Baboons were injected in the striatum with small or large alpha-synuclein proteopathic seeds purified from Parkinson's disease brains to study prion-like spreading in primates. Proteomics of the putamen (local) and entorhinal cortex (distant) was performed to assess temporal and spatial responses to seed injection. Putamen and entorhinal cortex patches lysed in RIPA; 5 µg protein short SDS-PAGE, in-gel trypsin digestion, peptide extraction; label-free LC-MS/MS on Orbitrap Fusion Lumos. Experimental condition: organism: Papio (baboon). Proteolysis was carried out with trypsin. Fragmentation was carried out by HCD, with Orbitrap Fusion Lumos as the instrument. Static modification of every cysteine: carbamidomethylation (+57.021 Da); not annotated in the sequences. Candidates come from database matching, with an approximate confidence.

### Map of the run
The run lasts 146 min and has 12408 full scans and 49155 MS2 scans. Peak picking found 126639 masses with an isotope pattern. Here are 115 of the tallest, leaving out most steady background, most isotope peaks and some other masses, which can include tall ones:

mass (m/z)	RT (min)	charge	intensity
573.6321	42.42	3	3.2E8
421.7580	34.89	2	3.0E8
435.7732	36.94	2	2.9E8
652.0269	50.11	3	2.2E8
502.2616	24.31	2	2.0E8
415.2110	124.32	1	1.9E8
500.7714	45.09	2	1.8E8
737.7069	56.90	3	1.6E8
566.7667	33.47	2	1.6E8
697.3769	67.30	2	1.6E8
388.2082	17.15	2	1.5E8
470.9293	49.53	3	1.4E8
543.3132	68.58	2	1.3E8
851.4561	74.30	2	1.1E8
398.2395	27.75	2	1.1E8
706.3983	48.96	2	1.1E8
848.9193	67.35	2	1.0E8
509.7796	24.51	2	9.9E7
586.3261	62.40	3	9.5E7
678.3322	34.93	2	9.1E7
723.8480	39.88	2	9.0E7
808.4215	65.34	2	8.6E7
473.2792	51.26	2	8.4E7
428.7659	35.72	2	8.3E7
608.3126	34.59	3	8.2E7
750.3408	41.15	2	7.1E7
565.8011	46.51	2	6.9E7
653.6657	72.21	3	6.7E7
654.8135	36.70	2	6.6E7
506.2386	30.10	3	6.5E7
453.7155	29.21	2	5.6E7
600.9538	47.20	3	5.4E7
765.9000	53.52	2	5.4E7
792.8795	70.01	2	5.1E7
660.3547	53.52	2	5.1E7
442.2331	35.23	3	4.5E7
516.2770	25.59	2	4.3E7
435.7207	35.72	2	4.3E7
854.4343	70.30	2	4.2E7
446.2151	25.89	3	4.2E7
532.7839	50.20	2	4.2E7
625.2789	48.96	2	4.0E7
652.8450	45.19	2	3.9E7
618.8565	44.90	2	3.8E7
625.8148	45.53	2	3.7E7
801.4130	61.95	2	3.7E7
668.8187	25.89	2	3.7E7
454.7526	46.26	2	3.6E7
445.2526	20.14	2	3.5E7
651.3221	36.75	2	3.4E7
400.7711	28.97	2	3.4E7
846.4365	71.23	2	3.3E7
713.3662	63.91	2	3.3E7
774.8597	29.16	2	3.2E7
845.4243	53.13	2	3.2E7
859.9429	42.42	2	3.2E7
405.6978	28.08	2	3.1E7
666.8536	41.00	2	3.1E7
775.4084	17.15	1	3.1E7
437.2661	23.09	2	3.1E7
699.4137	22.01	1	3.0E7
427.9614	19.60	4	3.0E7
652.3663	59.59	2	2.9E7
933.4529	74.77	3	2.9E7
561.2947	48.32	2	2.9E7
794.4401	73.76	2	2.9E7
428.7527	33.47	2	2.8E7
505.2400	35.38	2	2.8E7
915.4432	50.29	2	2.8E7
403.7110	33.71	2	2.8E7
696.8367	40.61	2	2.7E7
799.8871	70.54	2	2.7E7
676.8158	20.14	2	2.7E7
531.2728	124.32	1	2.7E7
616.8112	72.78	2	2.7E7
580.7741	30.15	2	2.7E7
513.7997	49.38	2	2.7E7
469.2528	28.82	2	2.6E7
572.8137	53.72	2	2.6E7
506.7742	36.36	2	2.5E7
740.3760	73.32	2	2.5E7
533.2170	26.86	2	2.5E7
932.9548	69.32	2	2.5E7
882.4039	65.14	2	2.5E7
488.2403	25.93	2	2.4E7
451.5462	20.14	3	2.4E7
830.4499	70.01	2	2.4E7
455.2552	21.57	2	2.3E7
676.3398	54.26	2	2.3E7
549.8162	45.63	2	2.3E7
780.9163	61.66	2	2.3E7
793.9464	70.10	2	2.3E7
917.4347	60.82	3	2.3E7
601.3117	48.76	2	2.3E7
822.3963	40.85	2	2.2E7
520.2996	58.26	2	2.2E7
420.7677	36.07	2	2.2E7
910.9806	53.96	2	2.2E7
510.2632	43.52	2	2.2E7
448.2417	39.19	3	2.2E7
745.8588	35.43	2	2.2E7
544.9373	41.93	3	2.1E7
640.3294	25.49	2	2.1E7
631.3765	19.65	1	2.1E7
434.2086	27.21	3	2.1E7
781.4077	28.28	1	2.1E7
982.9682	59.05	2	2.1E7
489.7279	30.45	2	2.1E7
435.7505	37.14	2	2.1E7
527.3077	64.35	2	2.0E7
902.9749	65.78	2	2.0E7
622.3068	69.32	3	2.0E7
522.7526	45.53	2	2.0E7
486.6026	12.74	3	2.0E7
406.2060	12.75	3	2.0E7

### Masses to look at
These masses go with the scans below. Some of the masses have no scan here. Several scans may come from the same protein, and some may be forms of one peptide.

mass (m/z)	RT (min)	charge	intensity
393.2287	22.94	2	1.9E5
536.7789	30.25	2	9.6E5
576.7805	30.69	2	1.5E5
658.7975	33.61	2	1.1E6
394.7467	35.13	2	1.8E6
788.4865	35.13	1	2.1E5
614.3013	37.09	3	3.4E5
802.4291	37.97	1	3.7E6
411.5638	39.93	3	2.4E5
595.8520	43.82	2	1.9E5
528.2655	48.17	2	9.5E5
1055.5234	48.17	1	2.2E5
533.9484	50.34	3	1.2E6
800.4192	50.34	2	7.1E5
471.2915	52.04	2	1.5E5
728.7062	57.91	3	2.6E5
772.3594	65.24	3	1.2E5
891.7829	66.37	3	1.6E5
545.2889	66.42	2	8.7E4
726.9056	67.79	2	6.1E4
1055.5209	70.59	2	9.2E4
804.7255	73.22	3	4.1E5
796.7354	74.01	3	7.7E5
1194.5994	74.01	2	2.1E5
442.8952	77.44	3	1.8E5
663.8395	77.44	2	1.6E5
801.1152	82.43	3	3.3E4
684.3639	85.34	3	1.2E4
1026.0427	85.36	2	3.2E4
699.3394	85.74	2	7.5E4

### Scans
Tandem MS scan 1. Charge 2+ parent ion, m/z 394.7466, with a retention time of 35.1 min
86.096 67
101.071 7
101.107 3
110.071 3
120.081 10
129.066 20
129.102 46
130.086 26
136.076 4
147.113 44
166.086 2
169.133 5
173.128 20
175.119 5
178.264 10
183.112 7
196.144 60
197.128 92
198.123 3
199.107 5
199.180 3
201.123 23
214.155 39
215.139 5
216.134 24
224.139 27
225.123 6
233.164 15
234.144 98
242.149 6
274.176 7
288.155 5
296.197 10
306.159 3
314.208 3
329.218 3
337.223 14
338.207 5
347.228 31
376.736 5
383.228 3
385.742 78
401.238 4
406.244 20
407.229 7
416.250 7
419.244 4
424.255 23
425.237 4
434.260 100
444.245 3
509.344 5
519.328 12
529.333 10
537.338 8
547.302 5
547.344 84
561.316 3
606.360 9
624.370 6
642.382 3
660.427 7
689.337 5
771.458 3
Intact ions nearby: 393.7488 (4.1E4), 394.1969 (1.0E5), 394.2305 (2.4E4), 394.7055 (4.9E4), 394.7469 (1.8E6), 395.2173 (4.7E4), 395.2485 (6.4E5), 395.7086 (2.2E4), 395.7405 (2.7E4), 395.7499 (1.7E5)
Peak annotations:
- 147.113: y1 +K
- 234.144: y2 +S
- 347.228: y3 +L
- 434.260: y4 +S
- 547.344: y5 +L
- 274.176: y5++
- 660.427: y6 +I
- 242.149: b2 +QI
- 642.382: b6
- 129.102: y1-H2O
- 130.086: y1-NH3
- 216.134: y2-H2O
- 329.218: y3-H2O
- 416.250: y4-H2O
- 529.333: y5-H2O
- 224.139: b2-H2O
- 225.123: b2-NH3
- 337.223: b3-H2O
- 338.207: b3-NH3
- 424.255: b4-H2O
- 425.237: b4-NH3
- 537.338: b5-H2O
- 624.370: b6-H2O
- 101.071: a1
- 214.155: a2
- 385.742: precursor-H2O++
- 173.128: internal LS-CO
- 183.112: internal LS-H2O
- 201.123: internal LS
- 288.155: internal SLS
- 296.197: internal ILS-H2O
- 314.208: internal ILS
- 401.238: internal LSLS
- 86.096: imm. L/I
- 101.107: imm. K
Sequences that fit:
1. QILSLSK - probable
Source protein: Cytochrome c oxidase subunit NDUFA4 (A0A2I3NBB8, Papio anubis)

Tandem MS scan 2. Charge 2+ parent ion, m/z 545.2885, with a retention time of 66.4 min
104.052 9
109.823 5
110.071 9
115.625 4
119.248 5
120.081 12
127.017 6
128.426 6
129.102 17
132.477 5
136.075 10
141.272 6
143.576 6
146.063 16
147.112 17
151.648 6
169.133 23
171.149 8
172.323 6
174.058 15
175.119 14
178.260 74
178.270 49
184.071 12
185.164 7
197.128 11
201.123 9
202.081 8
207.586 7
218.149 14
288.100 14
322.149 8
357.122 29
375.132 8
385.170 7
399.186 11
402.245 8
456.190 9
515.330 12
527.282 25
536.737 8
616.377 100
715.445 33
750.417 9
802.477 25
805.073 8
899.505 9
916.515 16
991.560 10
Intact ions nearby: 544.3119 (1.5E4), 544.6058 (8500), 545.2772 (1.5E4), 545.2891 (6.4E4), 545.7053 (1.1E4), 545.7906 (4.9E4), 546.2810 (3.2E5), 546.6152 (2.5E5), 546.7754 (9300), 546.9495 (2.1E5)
Peak annotations:
- 175.119: y1 +R
- 402.245: y3 +NL
- 515.330: y4 +L
- 616.377: y5 +T
- 715.445: y6 +V
- 802.477: y7 +S
- 916.515: y8 +N
- 174.058: b1 +(ac)-M
- 288.100: b2 +N
- 375.132: b3 +S
- 357.122: b3-H2O
- 456.190: b4-H2O
- 146.063: a1
- 184.071: internal NS-H2O
- 201.123: internal VT
- 202.081: internal NS
- 104.052: imm. M
Sequences that fit:
1. (ac)-MNSVTLNLR - secure
Source protein: Acyl-coenzyme A thioesterase 13 (A0A096N647, Papio anubis)

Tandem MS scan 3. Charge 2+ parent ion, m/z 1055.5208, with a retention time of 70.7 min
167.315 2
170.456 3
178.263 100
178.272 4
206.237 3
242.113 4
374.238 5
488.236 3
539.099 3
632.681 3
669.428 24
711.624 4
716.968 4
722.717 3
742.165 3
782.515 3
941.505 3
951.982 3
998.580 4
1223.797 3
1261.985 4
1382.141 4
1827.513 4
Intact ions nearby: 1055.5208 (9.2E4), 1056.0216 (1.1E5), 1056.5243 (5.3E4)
Peak annotations:
- 374.238: y3 +NLK
- 669.428: y6 +PVV
- 782.515: y7 +I
- 998.580: y9 +SE
- 488.236: b5
- 242.113: b3-H2O
Sequences that fit:
1. TTGLDMSEYNSEIPVVNLK - probable
Source protein: Reticulon (RTN3, A0A2I3LIZ9, Papio anubis)

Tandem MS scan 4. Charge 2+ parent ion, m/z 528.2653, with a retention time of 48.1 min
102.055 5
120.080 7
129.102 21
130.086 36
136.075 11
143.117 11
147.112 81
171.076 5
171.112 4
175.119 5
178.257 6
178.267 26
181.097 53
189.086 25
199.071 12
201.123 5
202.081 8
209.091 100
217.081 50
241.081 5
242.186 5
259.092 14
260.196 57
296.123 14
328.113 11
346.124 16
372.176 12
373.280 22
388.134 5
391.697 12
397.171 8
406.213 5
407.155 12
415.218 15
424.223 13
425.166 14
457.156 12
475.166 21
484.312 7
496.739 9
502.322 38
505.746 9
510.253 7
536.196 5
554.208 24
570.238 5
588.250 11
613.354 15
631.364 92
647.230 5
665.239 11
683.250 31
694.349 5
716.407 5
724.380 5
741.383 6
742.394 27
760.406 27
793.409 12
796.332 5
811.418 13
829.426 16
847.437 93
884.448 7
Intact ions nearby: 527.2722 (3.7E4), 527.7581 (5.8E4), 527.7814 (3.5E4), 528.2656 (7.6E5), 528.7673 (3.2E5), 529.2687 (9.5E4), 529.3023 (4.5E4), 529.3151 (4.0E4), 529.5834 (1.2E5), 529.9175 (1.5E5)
Peak annotations:
- 147.112: y1 +K
- 260.196: y2 +I
- 373.280: y3 +I
- 502.322: y4 +E
- 631.364: y5 +E
- 760.406: y6 +E
- 847.437: y7 +S
- 424.223: y7++
- 209.091: b2 +(pyro)-QP
- 296.123: b3 +S
- 425.166: b4 +E
- 554.208: b5 +E
- 683.250: b6 +E
- 796.332: b7 +I
- 129.102: y1-H2O
- 130.086: y1-NH3
- 242.186: y2-H2O
- 484.312: y4-H2O
- 613.354: y5-H2O
- 742.394: y6-H2O
- 829.426: y7-H2O
- 415.218: y7-H2O++
- 407.155: b4-H2O
- 536.196: b5-H2O
- 665.239: b6-H2O
- 181.097: a2
- 397.171: a4
- 189.086: internal SE-CO
- 199.071: internal SE-H2O
- 217.081: internal SE
- 241.081: internal EE-H2O
- 259.092: internal EE
- 328.113: internal SEE-H2O
- 346.124: internal SEE
- 372.176: internal EEI
- 388.134: internal EEE
- 475.166: internal SEEE
- 102.055: imm. E
Sequences that fit:
1. (pyro)-QPSEEEIIK - secure
Source protein: Astrocytic phosphoprotein PEA-15 (PEA15, A0A096MTM7, Papio anubis)

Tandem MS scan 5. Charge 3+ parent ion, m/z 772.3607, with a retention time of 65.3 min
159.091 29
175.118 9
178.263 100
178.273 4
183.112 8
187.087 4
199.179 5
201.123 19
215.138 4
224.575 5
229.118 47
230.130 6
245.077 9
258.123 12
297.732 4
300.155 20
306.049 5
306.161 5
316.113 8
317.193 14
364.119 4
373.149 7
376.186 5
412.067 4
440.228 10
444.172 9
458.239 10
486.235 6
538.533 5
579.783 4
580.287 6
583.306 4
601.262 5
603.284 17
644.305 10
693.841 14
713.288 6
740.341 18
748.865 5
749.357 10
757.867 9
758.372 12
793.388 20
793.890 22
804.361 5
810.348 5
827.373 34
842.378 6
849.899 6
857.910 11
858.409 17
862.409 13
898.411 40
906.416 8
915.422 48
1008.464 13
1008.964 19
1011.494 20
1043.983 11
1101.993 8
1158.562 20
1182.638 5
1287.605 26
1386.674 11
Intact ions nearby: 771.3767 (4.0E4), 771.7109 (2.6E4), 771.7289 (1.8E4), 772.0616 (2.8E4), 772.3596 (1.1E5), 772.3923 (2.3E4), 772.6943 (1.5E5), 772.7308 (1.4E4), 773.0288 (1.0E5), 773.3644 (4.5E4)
Peak annotations:
- 175.118: y1 +R
- 317.193: y3 +AA
- 603.284: y6 +GND
- 740.341: y7 +H
- 827.373: y8 +S
- 898.411: y9 +A
- 1011.494: y10 +L
- 1158.562: y11 +F
- 579.783: y11++
- 1287.605: y12 +E
- 644.305: y12++
- 1386.674: y13 +V
- 693.841: y13++
- 757.867: y14++ +Q
- 793.388: y15++ +A
- 857.910: y16++ +E
- 915.422: y17++ +D
- 1008.464: y18++ +W
- 1043.983: y19++ +A
- 229.118: b2 +LD
- 300.155: b3 +A
- 486.235: b4 +W
- 601.262: b5 +D
- 810.348: y8-NH3
- 748.865: y14-H2O++
- 749.357: y14-NH3++
- 906.416: y17-H2O++
- 201.123: a2
- 458.239: a4
- 230.130: internal AW-CO
- 245.077: internal DE
- 258.123: internal AW
- 316.113: internal DEA
- 373.149: internal DAW
- 376.186: internal VEF
- 444.172: internal DEAQ
- 159.091: imm. W
- 580.287: y11++ isotope
- 758.372: y14++ isotope
- 793.890: y15++ isotope
- 858.409: y16++ isotope
- 1008.964: y18++ isotope
Sequences that fit:
1. LDAWDEAQVEFLASHGNDAAR - secure
Source protein: ArfGAP with dual PH domains 1 (A0A8I5R2R1, Papio anubis)

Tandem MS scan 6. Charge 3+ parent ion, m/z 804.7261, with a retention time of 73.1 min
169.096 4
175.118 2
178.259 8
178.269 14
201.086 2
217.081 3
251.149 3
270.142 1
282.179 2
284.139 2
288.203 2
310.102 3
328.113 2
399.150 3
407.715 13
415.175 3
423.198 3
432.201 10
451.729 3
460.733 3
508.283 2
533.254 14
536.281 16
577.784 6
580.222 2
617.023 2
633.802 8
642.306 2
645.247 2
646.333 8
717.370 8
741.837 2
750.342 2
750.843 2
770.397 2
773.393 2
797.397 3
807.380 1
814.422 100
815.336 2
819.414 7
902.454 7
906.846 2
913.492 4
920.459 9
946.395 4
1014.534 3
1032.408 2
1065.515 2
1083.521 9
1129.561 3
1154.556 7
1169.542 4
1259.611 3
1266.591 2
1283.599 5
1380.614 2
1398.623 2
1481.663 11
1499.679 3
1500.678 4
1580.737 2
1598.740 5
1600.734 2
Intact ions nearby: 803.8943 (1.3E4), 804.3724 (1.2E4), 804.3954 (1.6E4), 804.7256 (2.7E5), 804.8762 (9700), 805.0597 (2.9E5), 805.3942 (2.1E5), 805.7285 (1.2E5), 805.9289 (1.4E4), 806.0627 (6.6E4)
Peak annotations:
- 175.118: y1 +R
- 432.201: y3 +PC
- 533.254: y4 +T
- 646.333: y5 +L
- 717.370: y6 +A
- 814.422: y7 +P
- 407.715: y7++
- 913.492: y8 +V
- 1014.534: y9 +T
- 1129.561: y10 +D
- 251.149: b2 +HL
- 423.198: b4 +GD
- 536.281: b5 +I
- 819.414: b7 +PW
- 920.459: b8 +T
- 460.733: b8++
- 1083.521: b9 +Y
- 1154.556: b10 +A
- 577.784: b10++
- 1283.599: b11 +E
- 642.306: b11++
- 1398.623: b12 +D
- 1499.679: b13 +T
- 750.342: b13++
- 1598.740: b14 +V
- 415.175: y3-NH3
- 902.454: b8-H2O
- 451.729: b8-H2O++
- 1065.515: b9-H2O
- 1380.614: b12-H2O
- 1481.663: b13-H2O
- 1580.737: b14-H2O
- 508.283: a5
- 169.096: internal PA
- 201.086: internal AE
- 217.081: internal DT
- 282.179: internal PAL
- 284.139: internal PW
- 750.843: b13++ isotope
- 1500.678: b13 isotope
Sequences that fit:
1. HLGDIPWTYAEDTVPALTPCR - secure
Source protein: Cytochrome b-c1 complex subunit 1, mitochondrial (UQCRC1, A0A096MPR9, Papio anubis)

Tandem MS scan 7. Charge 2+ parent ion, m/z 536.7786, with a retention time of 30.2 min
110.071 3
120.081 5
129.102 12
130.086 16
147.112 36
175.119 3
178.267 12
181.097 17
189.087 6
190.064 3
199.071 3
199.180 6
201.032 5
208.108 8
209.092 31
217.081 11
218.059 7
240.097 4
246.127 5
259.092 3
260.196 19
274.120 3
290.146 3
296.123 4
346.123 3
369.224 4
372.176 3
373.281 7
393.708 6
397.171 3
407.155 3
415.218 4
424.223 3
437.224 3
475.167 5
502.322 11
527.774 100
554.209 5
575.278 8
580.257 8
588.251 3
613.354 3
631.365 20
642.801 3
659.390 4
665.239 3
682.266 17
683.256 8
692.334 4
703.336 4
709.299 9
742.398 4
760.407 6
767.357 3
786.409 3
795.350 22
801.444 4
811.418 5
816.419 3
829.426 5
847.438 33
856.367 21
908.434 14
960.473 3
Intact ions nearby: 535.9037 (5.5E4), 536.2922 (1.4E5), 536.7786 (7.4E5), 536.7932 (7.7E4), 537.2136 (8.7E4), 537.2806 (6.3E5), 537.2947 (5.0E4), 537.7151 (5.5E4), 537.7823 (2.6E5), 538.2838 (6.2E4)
Against scan 4, the neutral mass is about 17.03 Da heavier. Shared peaks include scan 4's y1, y2, y3, y4, y5, y6, y7 and y7++.
Peak annotations:
- 147.112: y1 +K
- 260.196: y2 +I
- 373.281: y3 +I
- 502.322: y4 +E
- 631.365: y5 +E
- 760.407: y6 +E
- 847.438: y7 +S
- 424.223: y7++
- 129.102: y1-H2O
- 130.086: y1-NH3
- 613.354: y5-H2O
- 742.398: y6-H2O
- 829.426: y7-H2O
- 415.218: y7-H2O++
- 208.108: b2-H2O
- 209.092: b2-NH3
- 296.123: b3-NH3
- 554.209: b5-NH3
- 682.266: b6-H2O
- 683.256: b6-NH3
- 795.350: b7-H2O
- 908.434: b8-H2O
- 527.774: precursor-H2O++
- 189.087: internal SE-CO
- 199.071: internal SE-H2O
- 217.081: internal SE
- 259.092: internal EE
- 346.123: internal SEE
- 372.176: internal EEI
- 475.167: internal SEEE
Sequences that fit:
1. QPSEEEIIK - secure
Source protein: Astrocytic phosphoprotein PEA-15 (PEA15, A0A096MTM7, Papio anubis)

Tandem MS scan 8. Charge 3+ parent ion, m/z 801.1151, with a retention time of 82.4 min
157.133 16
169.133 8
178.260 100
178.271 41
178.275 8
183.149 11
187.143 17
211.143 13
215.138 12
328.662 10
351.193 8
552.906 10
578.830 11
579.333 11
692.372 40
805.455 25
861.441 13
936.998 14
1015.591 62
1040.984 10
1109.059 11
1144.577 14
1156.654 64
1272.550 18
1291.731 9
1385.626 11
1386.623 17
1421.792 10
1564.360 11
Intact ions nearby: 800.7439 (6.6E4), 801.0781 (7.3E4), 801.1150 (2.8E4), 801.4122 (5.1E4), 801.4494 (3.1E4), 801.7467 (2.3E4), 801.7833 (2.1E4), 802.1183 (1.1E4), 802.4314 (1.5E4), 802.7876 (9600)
Peak annotations:
- 1156.654: y11
- 578.830: y11++
- 215.138: b2 +TI
- 861.441: b9
- 187.143: a2
- 579.333: y11++ isotope
Sequences that fit:
1. TIIGSFNGALATVPVQDLGSTVIK - uncertain
Source protein: Acetyl-CoA acetyltransferase 2 (ACAT2, A0A096N1E5, Papio anubis), if the peptide is right

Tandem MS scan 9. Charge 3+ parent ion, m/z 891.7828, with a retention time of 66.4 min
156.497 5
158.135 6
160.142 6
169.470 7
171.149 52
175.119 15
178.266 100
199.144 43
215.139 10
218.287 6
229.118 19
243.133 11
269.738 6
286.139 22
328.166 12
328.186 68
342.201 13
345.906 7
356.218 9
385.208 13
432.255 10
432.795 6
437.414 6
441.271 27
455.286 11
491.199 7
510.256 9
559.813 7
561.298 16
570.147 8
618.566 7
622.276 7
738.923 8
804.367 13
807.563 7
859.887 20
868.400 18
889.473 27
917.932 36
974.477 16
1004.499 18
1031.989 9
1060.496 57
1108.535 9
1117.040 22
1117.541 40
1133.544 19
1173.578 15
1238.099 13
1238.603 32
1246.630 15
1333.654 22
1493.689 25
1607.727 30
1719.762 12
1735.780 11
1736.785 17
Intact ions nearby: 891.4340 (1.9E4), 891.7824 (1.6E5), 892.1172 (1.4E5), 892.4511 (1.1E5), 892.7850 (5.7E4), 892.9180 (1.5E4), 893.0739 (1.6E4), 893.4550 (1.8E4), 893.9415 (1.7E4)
Peak annotations:
- 175.119: y1 +R
- 432.255: y3 +KE
- 561.298: y4 +E
- 889.473: y7 +SQI
- 1004.499: y8 +D
- 1133.544: y9 +E
- 1246.630: y10 +L
- 1333.654: y11 +S
- 1493.689: y12 +C
- 1607.727: y13 +N
- 804.367: y13++
- 1735.780: y14 +Q
- 868.400: y14++
- 917.932: y15++ +V
- 974.477: y16++ +I
- 1031.989: y17++ +D
- 1060.496: y18++ +G
- 1117.040: y19++ +L
- 1173.578: y20++ +L
- 1238.099: y21++ +E
- 199.144: b2 +VV
- 328.186: b3 +E
- 441.271: b4 +L
- 859.887: y14-NH3++
- 1108.535: y19-NH3++
- 171.149: a2
- 215.139: internal EL-CO
- 229.118: internal VE
- 243.133: internal EL
- 286.139: internal LGD
- 342.201: internal VEL
- 356.218: internal ELL
- 385.208: internal GDIV
- 455.286: internal VELL
- 1117.541: y19++ isotope
- 1238.603: y21++ isotope
- 1736.785: y14 isotope
Sequences that fit:
1. VVELLGDIVQNCSLEDSQIEKER - secure
Source protein: Cytochrome b-c1 complex subunit 1, mitochondrial (UQCRC1, A0A096MPR9, Papio anubis)

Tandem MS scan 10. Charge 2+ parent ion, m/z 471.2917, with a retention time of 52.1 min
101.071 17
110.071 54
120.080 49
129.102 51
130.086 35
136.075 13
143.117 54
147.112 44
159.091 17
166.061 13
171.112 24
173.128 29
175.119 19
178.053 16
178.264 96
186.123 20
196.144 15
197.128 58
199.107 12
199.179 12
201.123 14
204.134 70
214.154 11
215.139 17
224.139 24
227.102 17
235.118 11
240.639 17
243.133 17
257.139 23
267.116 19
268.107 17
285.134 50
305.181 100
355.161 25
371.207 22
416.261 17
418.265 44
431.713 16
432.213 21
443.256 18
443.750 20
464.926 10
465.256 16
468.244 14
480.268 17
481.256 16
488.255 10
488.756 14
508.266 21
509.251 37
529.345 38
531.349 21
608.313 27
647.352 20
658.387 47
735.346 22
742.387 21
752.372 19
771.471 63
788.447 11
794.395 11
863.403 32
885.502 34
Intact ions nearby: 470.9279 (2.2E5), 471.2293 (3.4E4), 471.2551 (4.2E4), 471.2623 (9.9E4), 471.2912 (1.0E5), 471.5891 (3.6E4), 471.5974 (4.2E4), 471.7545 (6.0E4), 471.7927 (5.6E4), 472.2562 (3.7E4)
Peak annotations:
- 175.119: y1 +R
- 416.261: y3 +LQ
- 529.345: y4 +L
- 658.387: y5 +E
- 771.471: y6 +L
- 171.112: b2 +AV
- 143.117: a2
- 101.071: imm. Q
Sequences that fit:
1. AVLELLQR - probable
Source protein: ArfGAP with dual PH domains 1 (A0A8I5R2R1, Papio anubis)

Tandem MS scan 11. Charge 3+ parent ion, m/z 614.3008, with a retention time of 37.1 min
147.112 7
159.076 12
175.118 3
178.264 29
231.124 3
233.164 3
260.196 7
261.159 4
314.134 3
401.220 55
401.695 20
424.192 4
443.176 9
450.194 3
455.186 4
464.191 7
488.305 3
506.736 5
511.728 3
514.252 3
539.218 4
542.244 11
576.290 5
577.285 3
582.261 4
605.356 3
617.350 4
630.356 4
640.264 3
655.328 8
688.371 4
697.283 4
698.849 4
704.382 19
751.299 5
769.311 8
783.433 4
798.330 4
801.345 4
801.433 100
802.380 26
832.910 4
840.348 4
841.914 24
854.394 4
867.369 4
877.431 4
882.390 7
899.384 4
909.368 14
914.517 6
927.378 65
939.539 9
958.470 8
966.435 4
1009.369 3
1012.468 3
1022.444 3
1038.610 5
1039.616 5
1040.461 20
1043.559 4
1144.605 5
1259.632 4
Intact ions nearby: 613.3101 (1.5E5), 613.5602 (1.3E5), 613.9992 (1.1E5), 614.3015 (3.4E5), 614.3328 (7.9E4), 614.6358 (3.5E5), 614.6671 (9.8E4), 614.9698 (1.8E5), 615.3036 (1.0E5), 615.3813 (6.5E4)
Peak annotations:
- 147.112: y1 +K
- 260.196: y2 +L
- 488.305: y4 +EV
- 617.350: y5 +E
- 704.382: y6 +S
- 801.433: y7 +P
- 401.220: y7++
- 914.517: y8 +L
- 1043.559: y9 +E
- 1144.605: y10 +T
- 1259.632: y11 +D
- 698.849: y12++ +H
- 841.914: y15++ +SAQ
- 877.431: y16++ +A
- 159.076: b2 +SA
- 582.261: b6
- 697.283: b7 +D
- 798.330: b8 +T
- 927.378: b9 +E
- 464.191: b9++
- 1040.461: b10 +L
- 832.910: y15-H2O++
- 909.368: b9-H2O
- 455.186: b9-H2O++
- 1022.444: b10-H2O
- 511.728: b10-H2O++
- 899.384: a9
- 1012.468: a10
- 314.134: internal PSE
- 424.192: internal SAQH
- 443.176: internal PSEE
- 542.244: internal PSEEV
- 655.328: internal PSEEVL
Sequences that fit:
1. SASAQHDTELPSEEVLK - secure
Source protein: Reticulon (RTN3, A0A2I3LIZ9, Papio anubis)
Another precursor seems to contribute: KHVLFGTVGVPEHTYR [z=3] - y1 175.118, y4 576.290, y6 802.380, b9 939.539, y8 958.470, b10 1038.610

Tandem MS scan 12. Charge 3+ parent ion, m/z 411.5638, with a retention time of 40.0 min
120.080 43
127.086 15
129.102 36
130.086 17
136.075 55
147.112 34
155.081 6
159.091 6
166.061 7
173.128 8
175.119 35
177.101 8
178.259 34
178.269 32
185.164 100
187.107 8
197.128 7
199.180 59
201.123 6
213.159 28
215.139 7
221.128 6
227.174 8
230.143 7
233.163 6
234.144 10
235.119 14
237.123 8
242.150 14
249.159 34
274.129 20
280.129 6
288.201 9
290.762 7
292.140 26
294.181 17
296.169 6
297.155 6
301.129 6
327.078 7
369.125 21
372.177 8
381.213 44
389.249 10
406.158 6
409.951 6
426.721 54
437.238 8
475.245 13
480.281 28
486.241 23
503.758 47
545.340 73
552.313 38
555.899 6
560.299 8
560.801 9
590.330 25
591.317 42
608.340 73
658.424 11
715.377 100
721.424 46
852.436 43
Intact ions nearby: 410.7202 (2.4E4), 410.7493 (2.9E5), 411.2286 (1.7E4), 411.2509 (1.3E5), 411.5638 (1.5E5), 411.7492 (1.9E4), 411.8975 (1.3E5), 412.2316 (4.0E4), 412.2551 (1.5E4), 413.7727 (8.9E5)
Peak annotations:
- 175.119: y1 +R
- 288.201: y2 +L
- 389.249: y3 +T
- 552.313: y4 +Y
- 715.377: y5 +Y
- 852.436: y6 +H
- 426.721: y6++
- 475.245: y7++ +P
- 503.758: y8++ +G
- 560.299: y9++ +I
- 227.174: b2 +LI
- 199.180: a2
- 292.140: internal GPH
- 136.075: imm. Y
- 560.801: y9++ isotope
Sequences that fit:
1. LIGPHYYTLR - secure
Source protein: Solute carrier family 7 member 14 (SLC7A14, A0A096N7Z7, Papio anubis)
Another precursor seems to contribute: VLQVSFK [z=2] - y1 147.112, b2 213.159, y2 294.181, y3 381.213, y4 480.281, y5 608.340, y6 721.424

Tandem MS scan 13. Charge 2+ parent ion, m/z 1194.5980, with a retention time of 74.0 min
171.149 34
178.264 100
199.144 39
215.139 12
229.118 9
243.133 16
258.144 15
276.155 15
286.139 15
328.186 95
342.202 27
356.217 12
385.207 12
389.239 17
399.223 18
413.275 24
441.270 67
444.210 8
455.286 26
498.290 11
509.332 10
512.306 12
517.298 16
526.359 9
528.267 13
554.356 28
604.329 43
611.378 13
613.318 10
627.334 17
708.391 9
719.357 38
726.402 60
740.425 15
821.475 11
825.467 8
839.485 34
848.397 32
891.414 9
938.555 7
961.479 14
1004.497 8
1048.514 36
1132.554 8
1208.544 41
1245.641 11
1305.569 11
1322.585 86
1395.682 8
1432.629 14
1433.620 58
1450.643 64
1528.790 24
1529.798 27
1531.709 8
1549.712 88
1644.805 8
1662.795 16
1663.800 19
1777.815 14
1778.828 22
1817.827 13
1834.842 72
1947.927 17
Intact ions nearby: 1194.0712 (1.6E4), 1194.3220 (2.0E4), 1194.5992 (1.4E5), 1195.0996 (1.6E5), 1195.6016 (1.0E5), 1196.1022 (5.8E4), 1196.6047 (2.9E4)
Against scan 9, the neutral mass is about 285.15 Da lighter. Recurring here: that scan's b2, b3 and b4. Moved by the same mass: scan 9's y4 to 276.155 (y2 here), y7 to 604.329 (y5 here), y8 to 719.357 (y6 here), y9 to 848.397 (y7 here), y10 to 961.479 (y8 here).
Peak annotations:
- 276.155: y2 +EK
- 389.239: y3 +I
- 517.298: y4 +Q
- 604.329: y5 +S
- 719.357: y6 +D
- 848.397: y7 +E
- 961.479: y8 +L
- 1048.514: y9 +S
- 1208.544: y10 +C
- 1322.585: y11 +N
- 1450.643: y12 +Q
- 1549.712: y13 +V
- 1662.795: y14 +I
- 1777.815: y15 +D
- 1834.842: y16 +G
- 1947.927: y17 +L
- 199.144: b2 +VV
- 328.186: b3 +E
- 441.270: b4 +L
- 554.356: b5 +L
- 611.378: b6 +G
- 726.402: b7 +D
- 839.485: b8 +I
- 938.555: b9 +V
- 258.144: y2-H2O
- 1305.569: y11-NH3
- 1432.629: y12-H2O
- 1433.620: y12-NH3
- 1531.709: y13-H2O
- 1817.827: y16-NH3
- 708.391: b7-H2O
- 821.475: b8-H2O
- 171.149: a2
- 413.275: a4
- 526.359: a5
- 215.139: internal EL-CO
- 229.118: internal VE
- 243.133: internal EL
- 286.139: internal LGD
- 342.202: internal VEL
- 356.217: internal ELL
- 385.207: internal GDIV
- 399.223: internal LLGD
- 444.210: internal DSQI
- 455.286: internal VELL
- 1663.800: y14 isotope
- 1778.828: y15 isotope
Sequences that fit:
1. VVELLGDIVQNCSLEDSQIEK - secure
Source protein: Cytochrome b-c1 complex subunit 1, mitochondrial (UQCRC1, A0A096MPR9, Papio anubis)

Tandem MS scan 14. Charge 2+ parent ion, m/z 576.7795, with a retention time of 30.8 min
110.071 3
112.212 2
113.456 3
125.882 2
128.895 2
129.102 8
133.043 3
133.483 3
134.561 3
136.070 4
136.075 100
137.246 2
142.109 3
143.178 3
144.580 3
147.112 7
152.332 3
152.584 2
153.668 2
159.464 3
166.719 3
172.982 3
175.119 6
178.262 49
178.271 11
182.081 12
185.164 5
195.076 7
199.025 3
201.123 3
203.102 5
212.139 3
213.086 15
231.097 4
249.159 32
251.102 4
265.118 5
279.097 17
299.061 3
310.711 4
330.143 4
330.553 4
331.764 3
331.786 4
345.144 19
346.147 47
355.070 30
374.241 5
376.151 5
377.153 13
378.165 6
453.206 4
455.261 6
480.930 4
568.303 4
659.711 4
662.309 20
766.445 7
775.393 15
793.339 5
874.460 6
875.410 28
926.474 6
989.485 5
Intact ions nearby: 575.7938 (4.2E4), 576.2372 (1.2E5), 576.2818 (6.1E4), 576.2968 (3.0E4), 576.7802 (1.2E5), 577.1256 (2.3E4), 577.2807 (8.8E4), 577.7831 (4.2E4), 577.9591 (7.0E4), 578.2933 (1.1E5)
Peak annotations:
- 147.112: y1 +K
- 662.309: y6
- 775.393: y7 +L
- 874.460: y8 +V
- 989.485: y9 +D
- 279.097: b2 +YD
- 378.165: b3 +V
- 129.102: y1-H2O
- 251.102: a2
- 136.075: imm. Y
Sequences that fit:
1. YDVLSGNQEK - secure
Source protein: Synaptic vesicle 2-related protein (SVOP, A0A096MNK0, Papio anubis)

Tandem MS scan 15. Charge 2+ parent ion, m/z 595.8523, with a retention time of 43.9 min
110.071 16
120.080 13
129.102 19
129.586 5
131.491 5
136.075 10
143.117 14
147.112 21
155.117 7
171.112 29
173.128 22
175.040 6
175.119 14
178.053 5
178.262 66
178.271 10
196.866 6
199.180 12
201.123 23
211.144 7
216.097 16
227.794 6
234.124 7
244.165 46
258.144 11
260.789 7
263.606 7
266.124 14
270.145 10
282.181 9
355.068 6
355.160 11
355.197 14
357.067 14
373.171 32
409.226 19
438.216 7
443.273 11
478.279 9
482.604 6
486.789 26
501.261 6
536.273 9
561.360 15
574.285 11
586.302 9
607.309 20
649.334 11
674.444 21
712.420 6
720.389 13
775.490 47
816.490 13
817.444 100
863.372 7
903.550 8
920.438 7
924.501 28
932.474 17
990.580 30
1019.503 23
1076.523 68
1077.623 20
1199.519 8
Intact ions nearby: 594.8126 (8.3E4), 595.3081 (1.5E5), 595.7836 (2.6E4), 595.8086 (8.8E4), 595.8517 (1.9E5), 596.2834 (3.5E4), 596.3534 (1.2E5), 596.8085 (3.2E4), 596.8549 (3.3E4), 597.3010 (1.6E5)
Peak annotations:
- 147.112: y1 +K
- 561.360: y5
- 674.444: y6 +I
- 775.490: y7 +T
- 903.550: y8 +Q
- 990.580: y9 +S
- 1077.623: y10 +S
- 201.123: b2 +LS
- 129.102: y1-H2O
- 443.273: y8-H2O++
- 486.789: y9-H2O++
- 270.145: b3-H2O
- 173.128: a2
Sequences that fit:
1. LSSQTITTIVK - secure
Source protein: Grancalcin (GCA, A0A096NXL3, Papio anubis)

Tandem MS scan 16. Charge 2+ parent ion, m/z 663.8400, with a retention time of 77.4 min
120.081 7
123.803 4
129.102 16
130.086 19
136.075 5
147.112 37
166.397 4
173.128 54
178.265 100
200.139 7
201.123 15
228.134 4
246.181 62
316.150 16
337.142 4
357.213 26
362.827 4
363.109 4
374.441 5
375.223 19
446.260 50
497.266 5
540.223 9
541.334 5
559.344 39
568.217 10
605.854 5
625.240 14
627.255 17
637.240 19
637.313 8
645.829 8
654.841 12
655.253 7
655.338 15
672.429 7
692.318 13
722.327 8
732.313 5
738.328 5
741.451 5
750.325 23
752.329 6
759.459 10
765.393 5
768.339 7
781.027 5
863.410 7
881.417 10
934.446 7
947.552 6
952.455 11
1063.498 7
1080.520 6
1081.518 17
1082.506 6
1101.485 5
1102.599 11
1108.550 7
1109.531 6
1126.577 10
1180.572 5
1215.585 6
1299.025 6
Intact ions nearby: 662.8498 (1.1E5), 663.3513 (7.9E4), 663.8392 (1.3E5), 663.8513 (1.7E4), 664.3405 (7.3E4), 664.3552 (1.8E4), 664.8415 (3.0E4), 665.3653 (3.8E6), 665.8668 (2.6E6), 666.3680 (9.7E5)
Peak annotations:
- 147.112: y1 +K
- 246.181: y2 +V
- 375.223: y3 +E
- 446.260: y4 +A
- 559.344: y5 +I
- 672.429: y6 +I
- 759.459: y7 +S
- 201.123: b2 +SL
- 316.150: b3 +D
- 568.217: b5 +LD(al)
- 655.253: b6 +S
- 768.339: b7 +I
- 881.417: b8 +I
- 952.455: b9 +A
- 1180.572: b11 +EV
- 129.102: y1-H2O
- 130.086: y1-NH3
- 357.213: y3-H2O
- 541.334: y5-H2O
- 741.451: y7-H2O
- 497.266: y9-H2O++
- 1108.550: y10-H2O
- 1109.531: y10-NH3
- 637.240: b6-H2O
- 750.325: b7-H2O
- 863.410: b8-H2O
- 934.446: b9-H2O
- 173.128: a2
- 540.223: a5
- 627.255: a6
Sequences that fit:
1. SLDLDSIIAEVK and an aluminium ion in place of three protons (+23.958 Da), position not fixed by the fragments - probable
Source protein: Keratin, type II cytoskeletal 1 (KRT1, P04264, Homo sapiens) (or a close relative), a common contaminant

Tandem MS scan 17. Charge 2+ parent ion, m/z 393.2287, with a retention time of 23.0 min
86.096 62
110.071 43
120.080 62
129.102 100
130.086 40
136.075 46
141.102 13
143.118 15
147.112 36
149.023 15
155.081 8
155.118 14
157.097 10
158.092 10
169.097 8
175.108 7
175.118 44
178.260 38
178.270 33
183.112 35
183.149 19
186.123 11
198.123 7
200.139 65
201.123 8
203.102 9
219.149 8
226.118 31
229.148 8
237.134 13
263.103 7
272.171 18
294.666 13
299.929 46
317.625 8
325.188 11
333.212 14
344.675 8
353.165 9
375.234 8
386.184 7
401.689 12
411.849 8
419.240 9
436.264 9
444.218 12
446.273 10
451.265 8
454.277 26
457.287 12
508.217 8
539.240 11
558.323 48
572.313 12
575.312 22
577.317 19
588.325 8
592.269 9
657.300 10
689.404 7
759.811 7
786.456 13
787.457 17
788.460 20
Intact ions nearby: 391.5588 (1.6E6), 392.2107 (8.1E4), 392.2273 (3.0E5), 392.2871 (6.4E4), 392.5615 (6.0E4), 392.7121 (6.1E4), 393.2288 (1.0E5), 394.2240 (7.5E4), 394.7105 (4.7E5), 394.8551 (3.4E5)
Peak annotations: nothing assigned
Sequences that fit: no reliable match

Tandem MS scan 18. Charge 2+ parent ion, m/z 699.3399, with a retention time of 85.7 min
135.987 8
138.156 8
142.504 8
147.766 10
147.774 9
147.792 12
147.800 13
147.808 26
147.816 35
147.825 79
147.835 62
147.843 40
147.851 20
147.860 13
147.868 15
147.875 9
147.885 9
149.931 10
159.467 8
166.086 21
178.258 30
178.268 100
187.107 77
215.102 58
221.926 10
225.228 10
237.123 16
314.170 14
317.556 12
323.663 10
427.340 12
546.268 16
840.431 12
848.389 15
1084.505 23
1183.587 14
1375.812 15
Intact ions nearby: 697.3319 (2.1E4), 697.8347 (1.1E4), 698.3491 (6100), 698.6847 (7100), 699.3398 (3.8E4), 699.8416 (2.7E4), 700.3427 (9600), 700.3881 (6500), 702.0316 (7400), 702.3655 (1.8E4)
Peak annotations:
- 166.086: y1 +F
- 237.123: y2 +A
- 546.268: y5 +HAT
- 1084.505: y9
- 215.102: b2 +DV
- 314.170: b3 +V
- 187.107: a2
Sequences that fit:
1. DVVFDYLHATAF - probable
Source protein: Cytochrome b-c1 complex subunit 1, mitochondrial (UQCRC1, A0A096MPR9, Papio anubis)

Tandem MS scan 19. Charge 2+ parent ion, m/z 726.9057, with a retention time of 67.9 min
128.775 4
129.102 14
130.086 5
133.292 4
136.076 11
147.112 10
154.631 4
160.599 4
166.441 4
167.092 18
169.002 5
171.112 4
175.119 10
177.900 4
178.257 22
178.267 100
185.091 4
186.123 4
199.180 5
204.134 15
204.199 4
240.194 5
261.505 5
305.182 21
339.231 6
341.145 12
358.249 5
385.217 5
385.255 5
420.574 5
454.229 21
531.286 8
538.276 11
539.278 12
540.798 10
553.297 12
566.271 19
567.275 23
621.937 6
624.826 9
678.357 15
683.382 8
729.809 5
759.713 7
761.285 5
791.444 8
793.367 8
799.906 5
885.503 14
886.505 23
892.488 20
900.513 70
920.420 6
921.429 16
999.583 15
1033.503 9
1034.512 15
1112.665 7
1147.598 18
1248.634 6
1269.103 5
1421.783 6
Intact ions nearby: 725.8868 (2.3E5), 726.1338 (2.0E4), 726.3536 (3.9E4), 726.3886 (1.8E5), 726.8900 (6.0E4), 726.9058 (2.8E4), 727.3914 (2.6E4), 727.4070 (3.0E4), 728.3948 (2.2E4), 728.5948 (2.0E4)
Peak annotations:
- 175.119: y1 +R
- 900.513: y8
- 999.583: y9 +V
- 1112.665: y10 +L
- 341.145: b3 +DPQ
- 454.229: b4 +L
- 553.297: b5 +V
- 185.091: a2
Sequences that fit:
1. DPQLVPTIIETAR - probable
Source protein: Sterol-4-alpha-carboxylate 3-dehydrogenase, decarboxylating (NSDHL, A0A8I5NFW8, Papio anubis)
Another precursor seems to contribute: EDDSLTIFGVAER [z=2] - y5 531.286, y6 678.357, y7 791.444, y8 892.488

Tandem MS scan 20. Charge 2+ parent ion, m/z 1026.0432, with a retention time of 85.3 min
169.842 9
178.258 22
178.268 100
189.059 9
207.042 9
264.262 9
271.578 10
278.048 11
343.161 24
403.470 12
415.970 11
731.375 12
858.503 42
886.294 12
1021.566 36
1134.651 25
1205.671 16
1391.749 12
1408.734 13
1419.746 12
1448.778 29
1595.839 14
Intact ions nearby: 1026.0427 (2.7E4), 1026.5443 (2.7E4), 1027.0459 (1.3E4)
Peak annotations:
- 858.503: y8
- 1021.566: y9 +Y
- 1134.651: y10 +L
- 1391.749: y13 +DAA
- 1448.778: y14 +G
- 1595.839: y15 +F
- 343.161: b3 +LND
Sequences that fit:
1. LNDLFGDAALYPSLTTLAR - probable
Source protein: Huntingtin (HTT, A0A096ML42, Papio anubis)

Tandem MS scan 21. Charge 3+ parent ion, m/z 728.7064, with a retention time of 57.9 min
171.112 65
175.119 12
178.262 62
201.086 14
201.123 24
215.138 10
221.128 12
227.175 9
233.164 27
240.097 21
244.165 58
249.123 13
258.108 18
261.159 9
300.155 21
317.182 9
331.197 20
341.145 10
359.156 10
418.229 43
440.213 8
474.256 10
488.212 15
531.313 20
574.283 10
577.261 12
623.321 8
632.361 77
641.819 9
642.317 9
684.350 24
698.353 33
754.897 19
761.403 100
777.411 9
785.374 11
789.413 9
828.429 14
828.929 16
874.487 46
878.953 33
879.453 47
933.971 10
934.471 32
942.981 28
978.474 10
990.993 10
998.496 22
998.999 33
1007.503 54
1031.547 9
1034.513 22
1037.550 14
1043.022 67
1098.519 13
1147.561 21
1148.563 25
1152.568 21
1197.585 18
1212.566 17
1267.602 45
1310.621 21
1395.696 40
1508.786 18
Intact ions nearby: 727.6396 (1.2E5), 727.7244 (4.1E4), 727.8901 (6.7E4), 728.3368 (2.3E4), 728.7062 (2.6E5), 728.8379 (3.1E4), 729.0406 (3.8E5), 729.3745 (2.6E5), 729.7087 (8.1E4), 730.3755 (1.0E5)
Peak annotations:
- 244.165: y2 +PK
- 331.197: y3 +S
- 418.229: y4 +S
- 531.313: y5 +I
- 632.361: y6 +T
- 761.403: y7 +E
- 874.487: y8 +L
- 1037.550: y9 +Y
- 1152.568: y10 +D
- 1267.602: y11 +D
- 1395.696: y12 +K
- 698.353: y12++
- 1508.786: y13 +I
- 754.897: y13++
- 828.429: y14++ +F
- 878.953: y15++ +T
- 942.981: y16++ +Q
- 1007.503: y17++ +E
- 1043.022: y18++ +A
- 171.112: b2 +VA
- 300.155: b3 +E
- 789.413: b7
- 1147.561: b10 +KDD
- 574.283: b10++
- 1310.621: b11 +Y
- 933.971: y16-H2O++
- 934.471: y16-NH3++
- 998.496: y17-H2O++
- 998.999: y17-NH3++
- 1034.513: y18-NH3++
- 201.086: internal AE
- 201.123: internal IS
- 215.138: internal TI
- 221.128: internal TF-CO
- 233.164: internal FI-CO
- 240.097: internal EQ-H2O
- 249.123: internal TF
- 258.108: internal EQ
- 261.159: internal FI
- 341.145: internal EQT-H2O
- 359.156: internal EQT
- 828.929: y14++ isotope
- 879.453: y15++ isotope
- 1148.563: b10 isotope
Sequences that fit:
1. VAEQTFIKDDYLETISSPK - secure
Source protein: SH3-containing GRB2-like protein 3-interacting protein 1 (SGIP1, A0A096N715, Papio anubis)

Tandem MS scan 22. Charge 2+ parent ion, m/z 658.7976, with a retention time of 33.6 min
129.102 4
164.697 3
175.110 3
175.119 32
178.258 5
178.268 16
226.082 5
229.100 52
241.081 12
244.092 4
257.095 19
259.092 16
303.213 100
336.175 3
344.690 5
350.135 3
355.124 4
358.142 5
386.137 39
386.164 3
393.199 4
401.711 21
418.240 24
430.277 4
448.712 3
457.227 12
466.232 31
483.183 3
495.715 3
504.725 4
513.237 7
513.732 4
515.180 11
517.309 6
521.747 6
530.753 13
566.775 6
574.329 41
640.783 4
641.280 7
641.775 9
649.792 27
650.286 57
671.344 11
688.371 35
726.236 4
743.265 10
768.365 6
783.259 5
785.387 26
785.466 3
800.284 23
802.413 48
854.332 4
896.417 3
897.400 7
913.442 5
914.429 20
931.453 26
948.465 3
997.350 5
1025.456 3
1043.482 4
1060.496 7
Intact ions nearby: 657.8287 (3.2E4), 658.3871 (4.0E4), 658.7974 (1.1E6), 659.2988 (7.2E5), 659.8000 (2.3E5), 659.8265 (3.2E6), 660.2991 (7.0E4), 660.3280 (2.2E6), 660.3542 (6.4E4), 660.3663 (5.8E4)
Peak annotations: nothing assigned
Sequences that fit: no confident match

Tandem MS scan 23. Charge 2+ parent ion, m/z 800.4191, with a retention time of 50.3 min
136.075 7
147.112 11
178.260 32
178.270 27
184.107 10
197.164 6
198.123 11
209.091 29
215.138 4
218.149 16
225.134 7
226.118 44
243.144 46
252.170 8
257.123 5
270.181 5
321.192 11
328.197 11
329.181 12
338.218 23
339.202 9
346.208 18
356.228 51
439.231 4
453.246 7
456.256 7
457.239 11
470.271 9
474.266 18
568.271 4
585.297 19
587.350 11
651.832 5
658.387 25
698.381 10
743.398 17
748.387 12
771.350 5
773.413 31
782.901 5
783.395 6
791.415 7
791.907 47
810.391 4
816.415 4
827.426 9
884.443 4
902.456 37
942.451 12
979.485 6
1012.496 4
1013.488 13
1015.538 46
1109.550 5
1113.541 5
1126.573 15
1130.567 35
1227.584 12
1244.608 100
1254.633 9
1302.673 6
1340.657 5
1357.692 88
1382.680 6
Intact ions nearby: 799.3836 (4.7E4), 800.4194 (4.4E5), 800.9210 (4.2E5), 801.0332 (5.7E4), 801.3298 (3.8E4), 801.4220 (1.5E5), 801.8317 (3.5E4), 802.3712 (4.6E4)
Peak annotations:
- 147.112: y1 +K
- 218.149: y2 +A
- 346.208: y3 +Q
- 474.266: y4 +Q
- 587.350: y5 +L
- 658.387: y6 +A
- 773.413: y7 +D
- 902.456: y8 +E
- 1015.538: y9 +L
- 1130.567: y10 +D
- 1244.608: y11 +N
- 1357.692: y12 +L
- 743.398: y13++ +K
- 243.144: b2 +NK
- 356.228: b3 +L
- 470.271: b4 +N
- 585.297: b5 +D
- 698.381: b6 +L
- 827.426: b7 +E
- 942.451: b8 +D
- 1013.488: b9 +A
- 1126.573: b10 +L
- 1254.633: b11 +Q
- 1382.680: b12 +Q
- 328.197: y3-H2O
- 329.181: y3-NH3
- 456.256: y4-H2O
- 457.239: y4-NH3
- 884.443: y8-H2O
- 1113.541: y10-NH3
- 1227.584: y11-NH3
- 1340.657: y12-NH3
- 225.134: b2-H2O
- 226.118: b2-NH3
- 338.218: b3-H2O
- 339.202: b3-NH3
- 453.246: b4-NH3
- 568.271: b5-NH3
- 810.391: b7-NH3
- 1109.550: b10-NH3
- 791.415: precursor-H2O++
- 791.907: precursor-NH3++
- 257.123: internal QQ
Sequences that fit:
1. NKLNDLEDALQQAK - secure
Source protein: Keratin, type II cytoskeletal 1 (KRT1, P04264, Homo sapiens) (or a close relative), a common contaminant

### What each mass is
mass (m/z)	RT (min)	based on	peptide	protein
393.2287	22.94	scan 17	unlabelled	-
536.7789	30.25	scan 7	QPSEEEIIK	PEA15
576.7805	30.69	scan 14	YDVLSGNQEK	SVOP
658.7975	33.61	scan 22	unlabelled	-
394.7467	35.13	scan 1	QILSLSK	Cytochrome c oxidase subunit NDUFA4 (A0A2I3NBB8)
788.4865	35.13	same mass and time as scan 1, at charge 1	QILSLSK	Cytochrome c oxidase subunit NDUFA4 (A0A2I3NBB8)
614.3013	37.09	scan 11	SASAQHDTELPSEEVLK	RTN3
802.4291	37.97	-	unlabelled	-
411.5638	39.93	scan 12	LIGPHYYTLR	SLC7A14
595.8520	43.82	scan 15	LSSQTITTIVK	GCA
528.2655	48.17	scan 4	(pyro)-QPSEEEIIK	PEA15
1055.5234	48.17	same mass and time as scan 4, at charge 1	(pyro)-QPSEEEIIK	PEA15
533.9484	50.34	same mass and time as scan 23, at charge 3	NKLNDLEDALQQAK	KRT1 of Homo sapiens (or a close relative), a contaminant
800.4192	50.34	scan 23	NKLNDLEDALQQAK	KRT1 of Homo sapiens (or a close relative), a contaminant
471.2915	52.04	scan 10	AVLELLQR	ArfGAP with dual PH domains 1 (A0A8I5R2R1)
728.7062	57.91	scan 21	VAEQTFIKDDYLETISSPK	SGIP1
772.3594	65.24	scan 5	LDAWDEAQVEFLASHGNDAAR	ArfGAP with dual PH domains 1 (A0A8I5R2R1)
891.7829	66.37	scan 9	VVELLGDIVQNCSLEDSQIEKER	UQCRC1
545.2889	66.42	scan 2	(ac)-MNSVTLNLR	Acyl-coenzyme A thioesterase 13 (A0A096N647)
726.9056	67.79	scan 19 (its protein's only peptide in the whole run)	DPQLVPTIIETAR	NSDHL (rests on one peptide)
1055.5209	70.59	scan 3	TTGLDMSEYNSEIPVVNLK	RTN3
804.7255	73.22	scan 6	HLGDIPWTYAEDTVPALTPCR	UQCRC1
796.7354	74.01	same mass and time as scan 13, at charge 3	VVELLGDIVQNCSLEDSQIEK	UQCRC1
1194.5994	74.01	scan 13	VVELLGDIVQNCSLEDSQIEK	UQCRC1
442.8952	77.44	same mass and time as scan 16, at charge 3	SLDLDSIIAEVK and an aluminium ion in place of three protons (+23.958 Da), position not fixed by the fragments	KRT1 of Homo sapiens (or a close relative), a contaminant
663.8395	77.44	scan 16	SLDLDSIIAEVK + an aluminium ion in place of three protons (+23.958 Da) (site open)	KRT1 of Homo sapiens (or a close relative), a contaminant
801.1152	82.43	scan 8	TIIGSFNGALATVPVQDLGSTVIK (uncertain)	ACAT2, if the peptide is right
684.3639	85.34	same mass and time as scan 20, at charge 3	LNDLFGDAALYPSLTTLAR	HTT
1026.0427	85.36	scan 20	LNDLFGDAALYPSLTTLAR	HTT
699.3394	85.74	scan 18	DVVFDYLHATAF	UQCRC1

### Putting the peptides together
- Scans 3 and 11: 2 peptides of Reticulon (RTN3, A0A2I3LIZ9, Papio anubis). These scans cover residues 362-380 and 757-773 of its 1030 residues.
- Scans 5 and 10: 2 peptides of ArfGAP with dual PH domains 1 (A0A8I5R2R1, Papio anubis). These scans cover residues 8-15 and 62-82 of its 467 residues.
- Scans 6, 9, 13 and 18: 4 peptides of Cytochrome b-c1 complex subunit 1, mitochondrial (UQCRC1, A0A096MPR9, Papio anubis). These scans cover residues 143-165, 181-192 and 249-269 of its 480 residues.
- Scans 16 and 23: 2 peptides of Keratin, type II cytoskeletal 1 (KRT1, P04264, Homo sapiens), a common contaminant. These scans cover residues 344-355 and 442-455 of its 644 residues.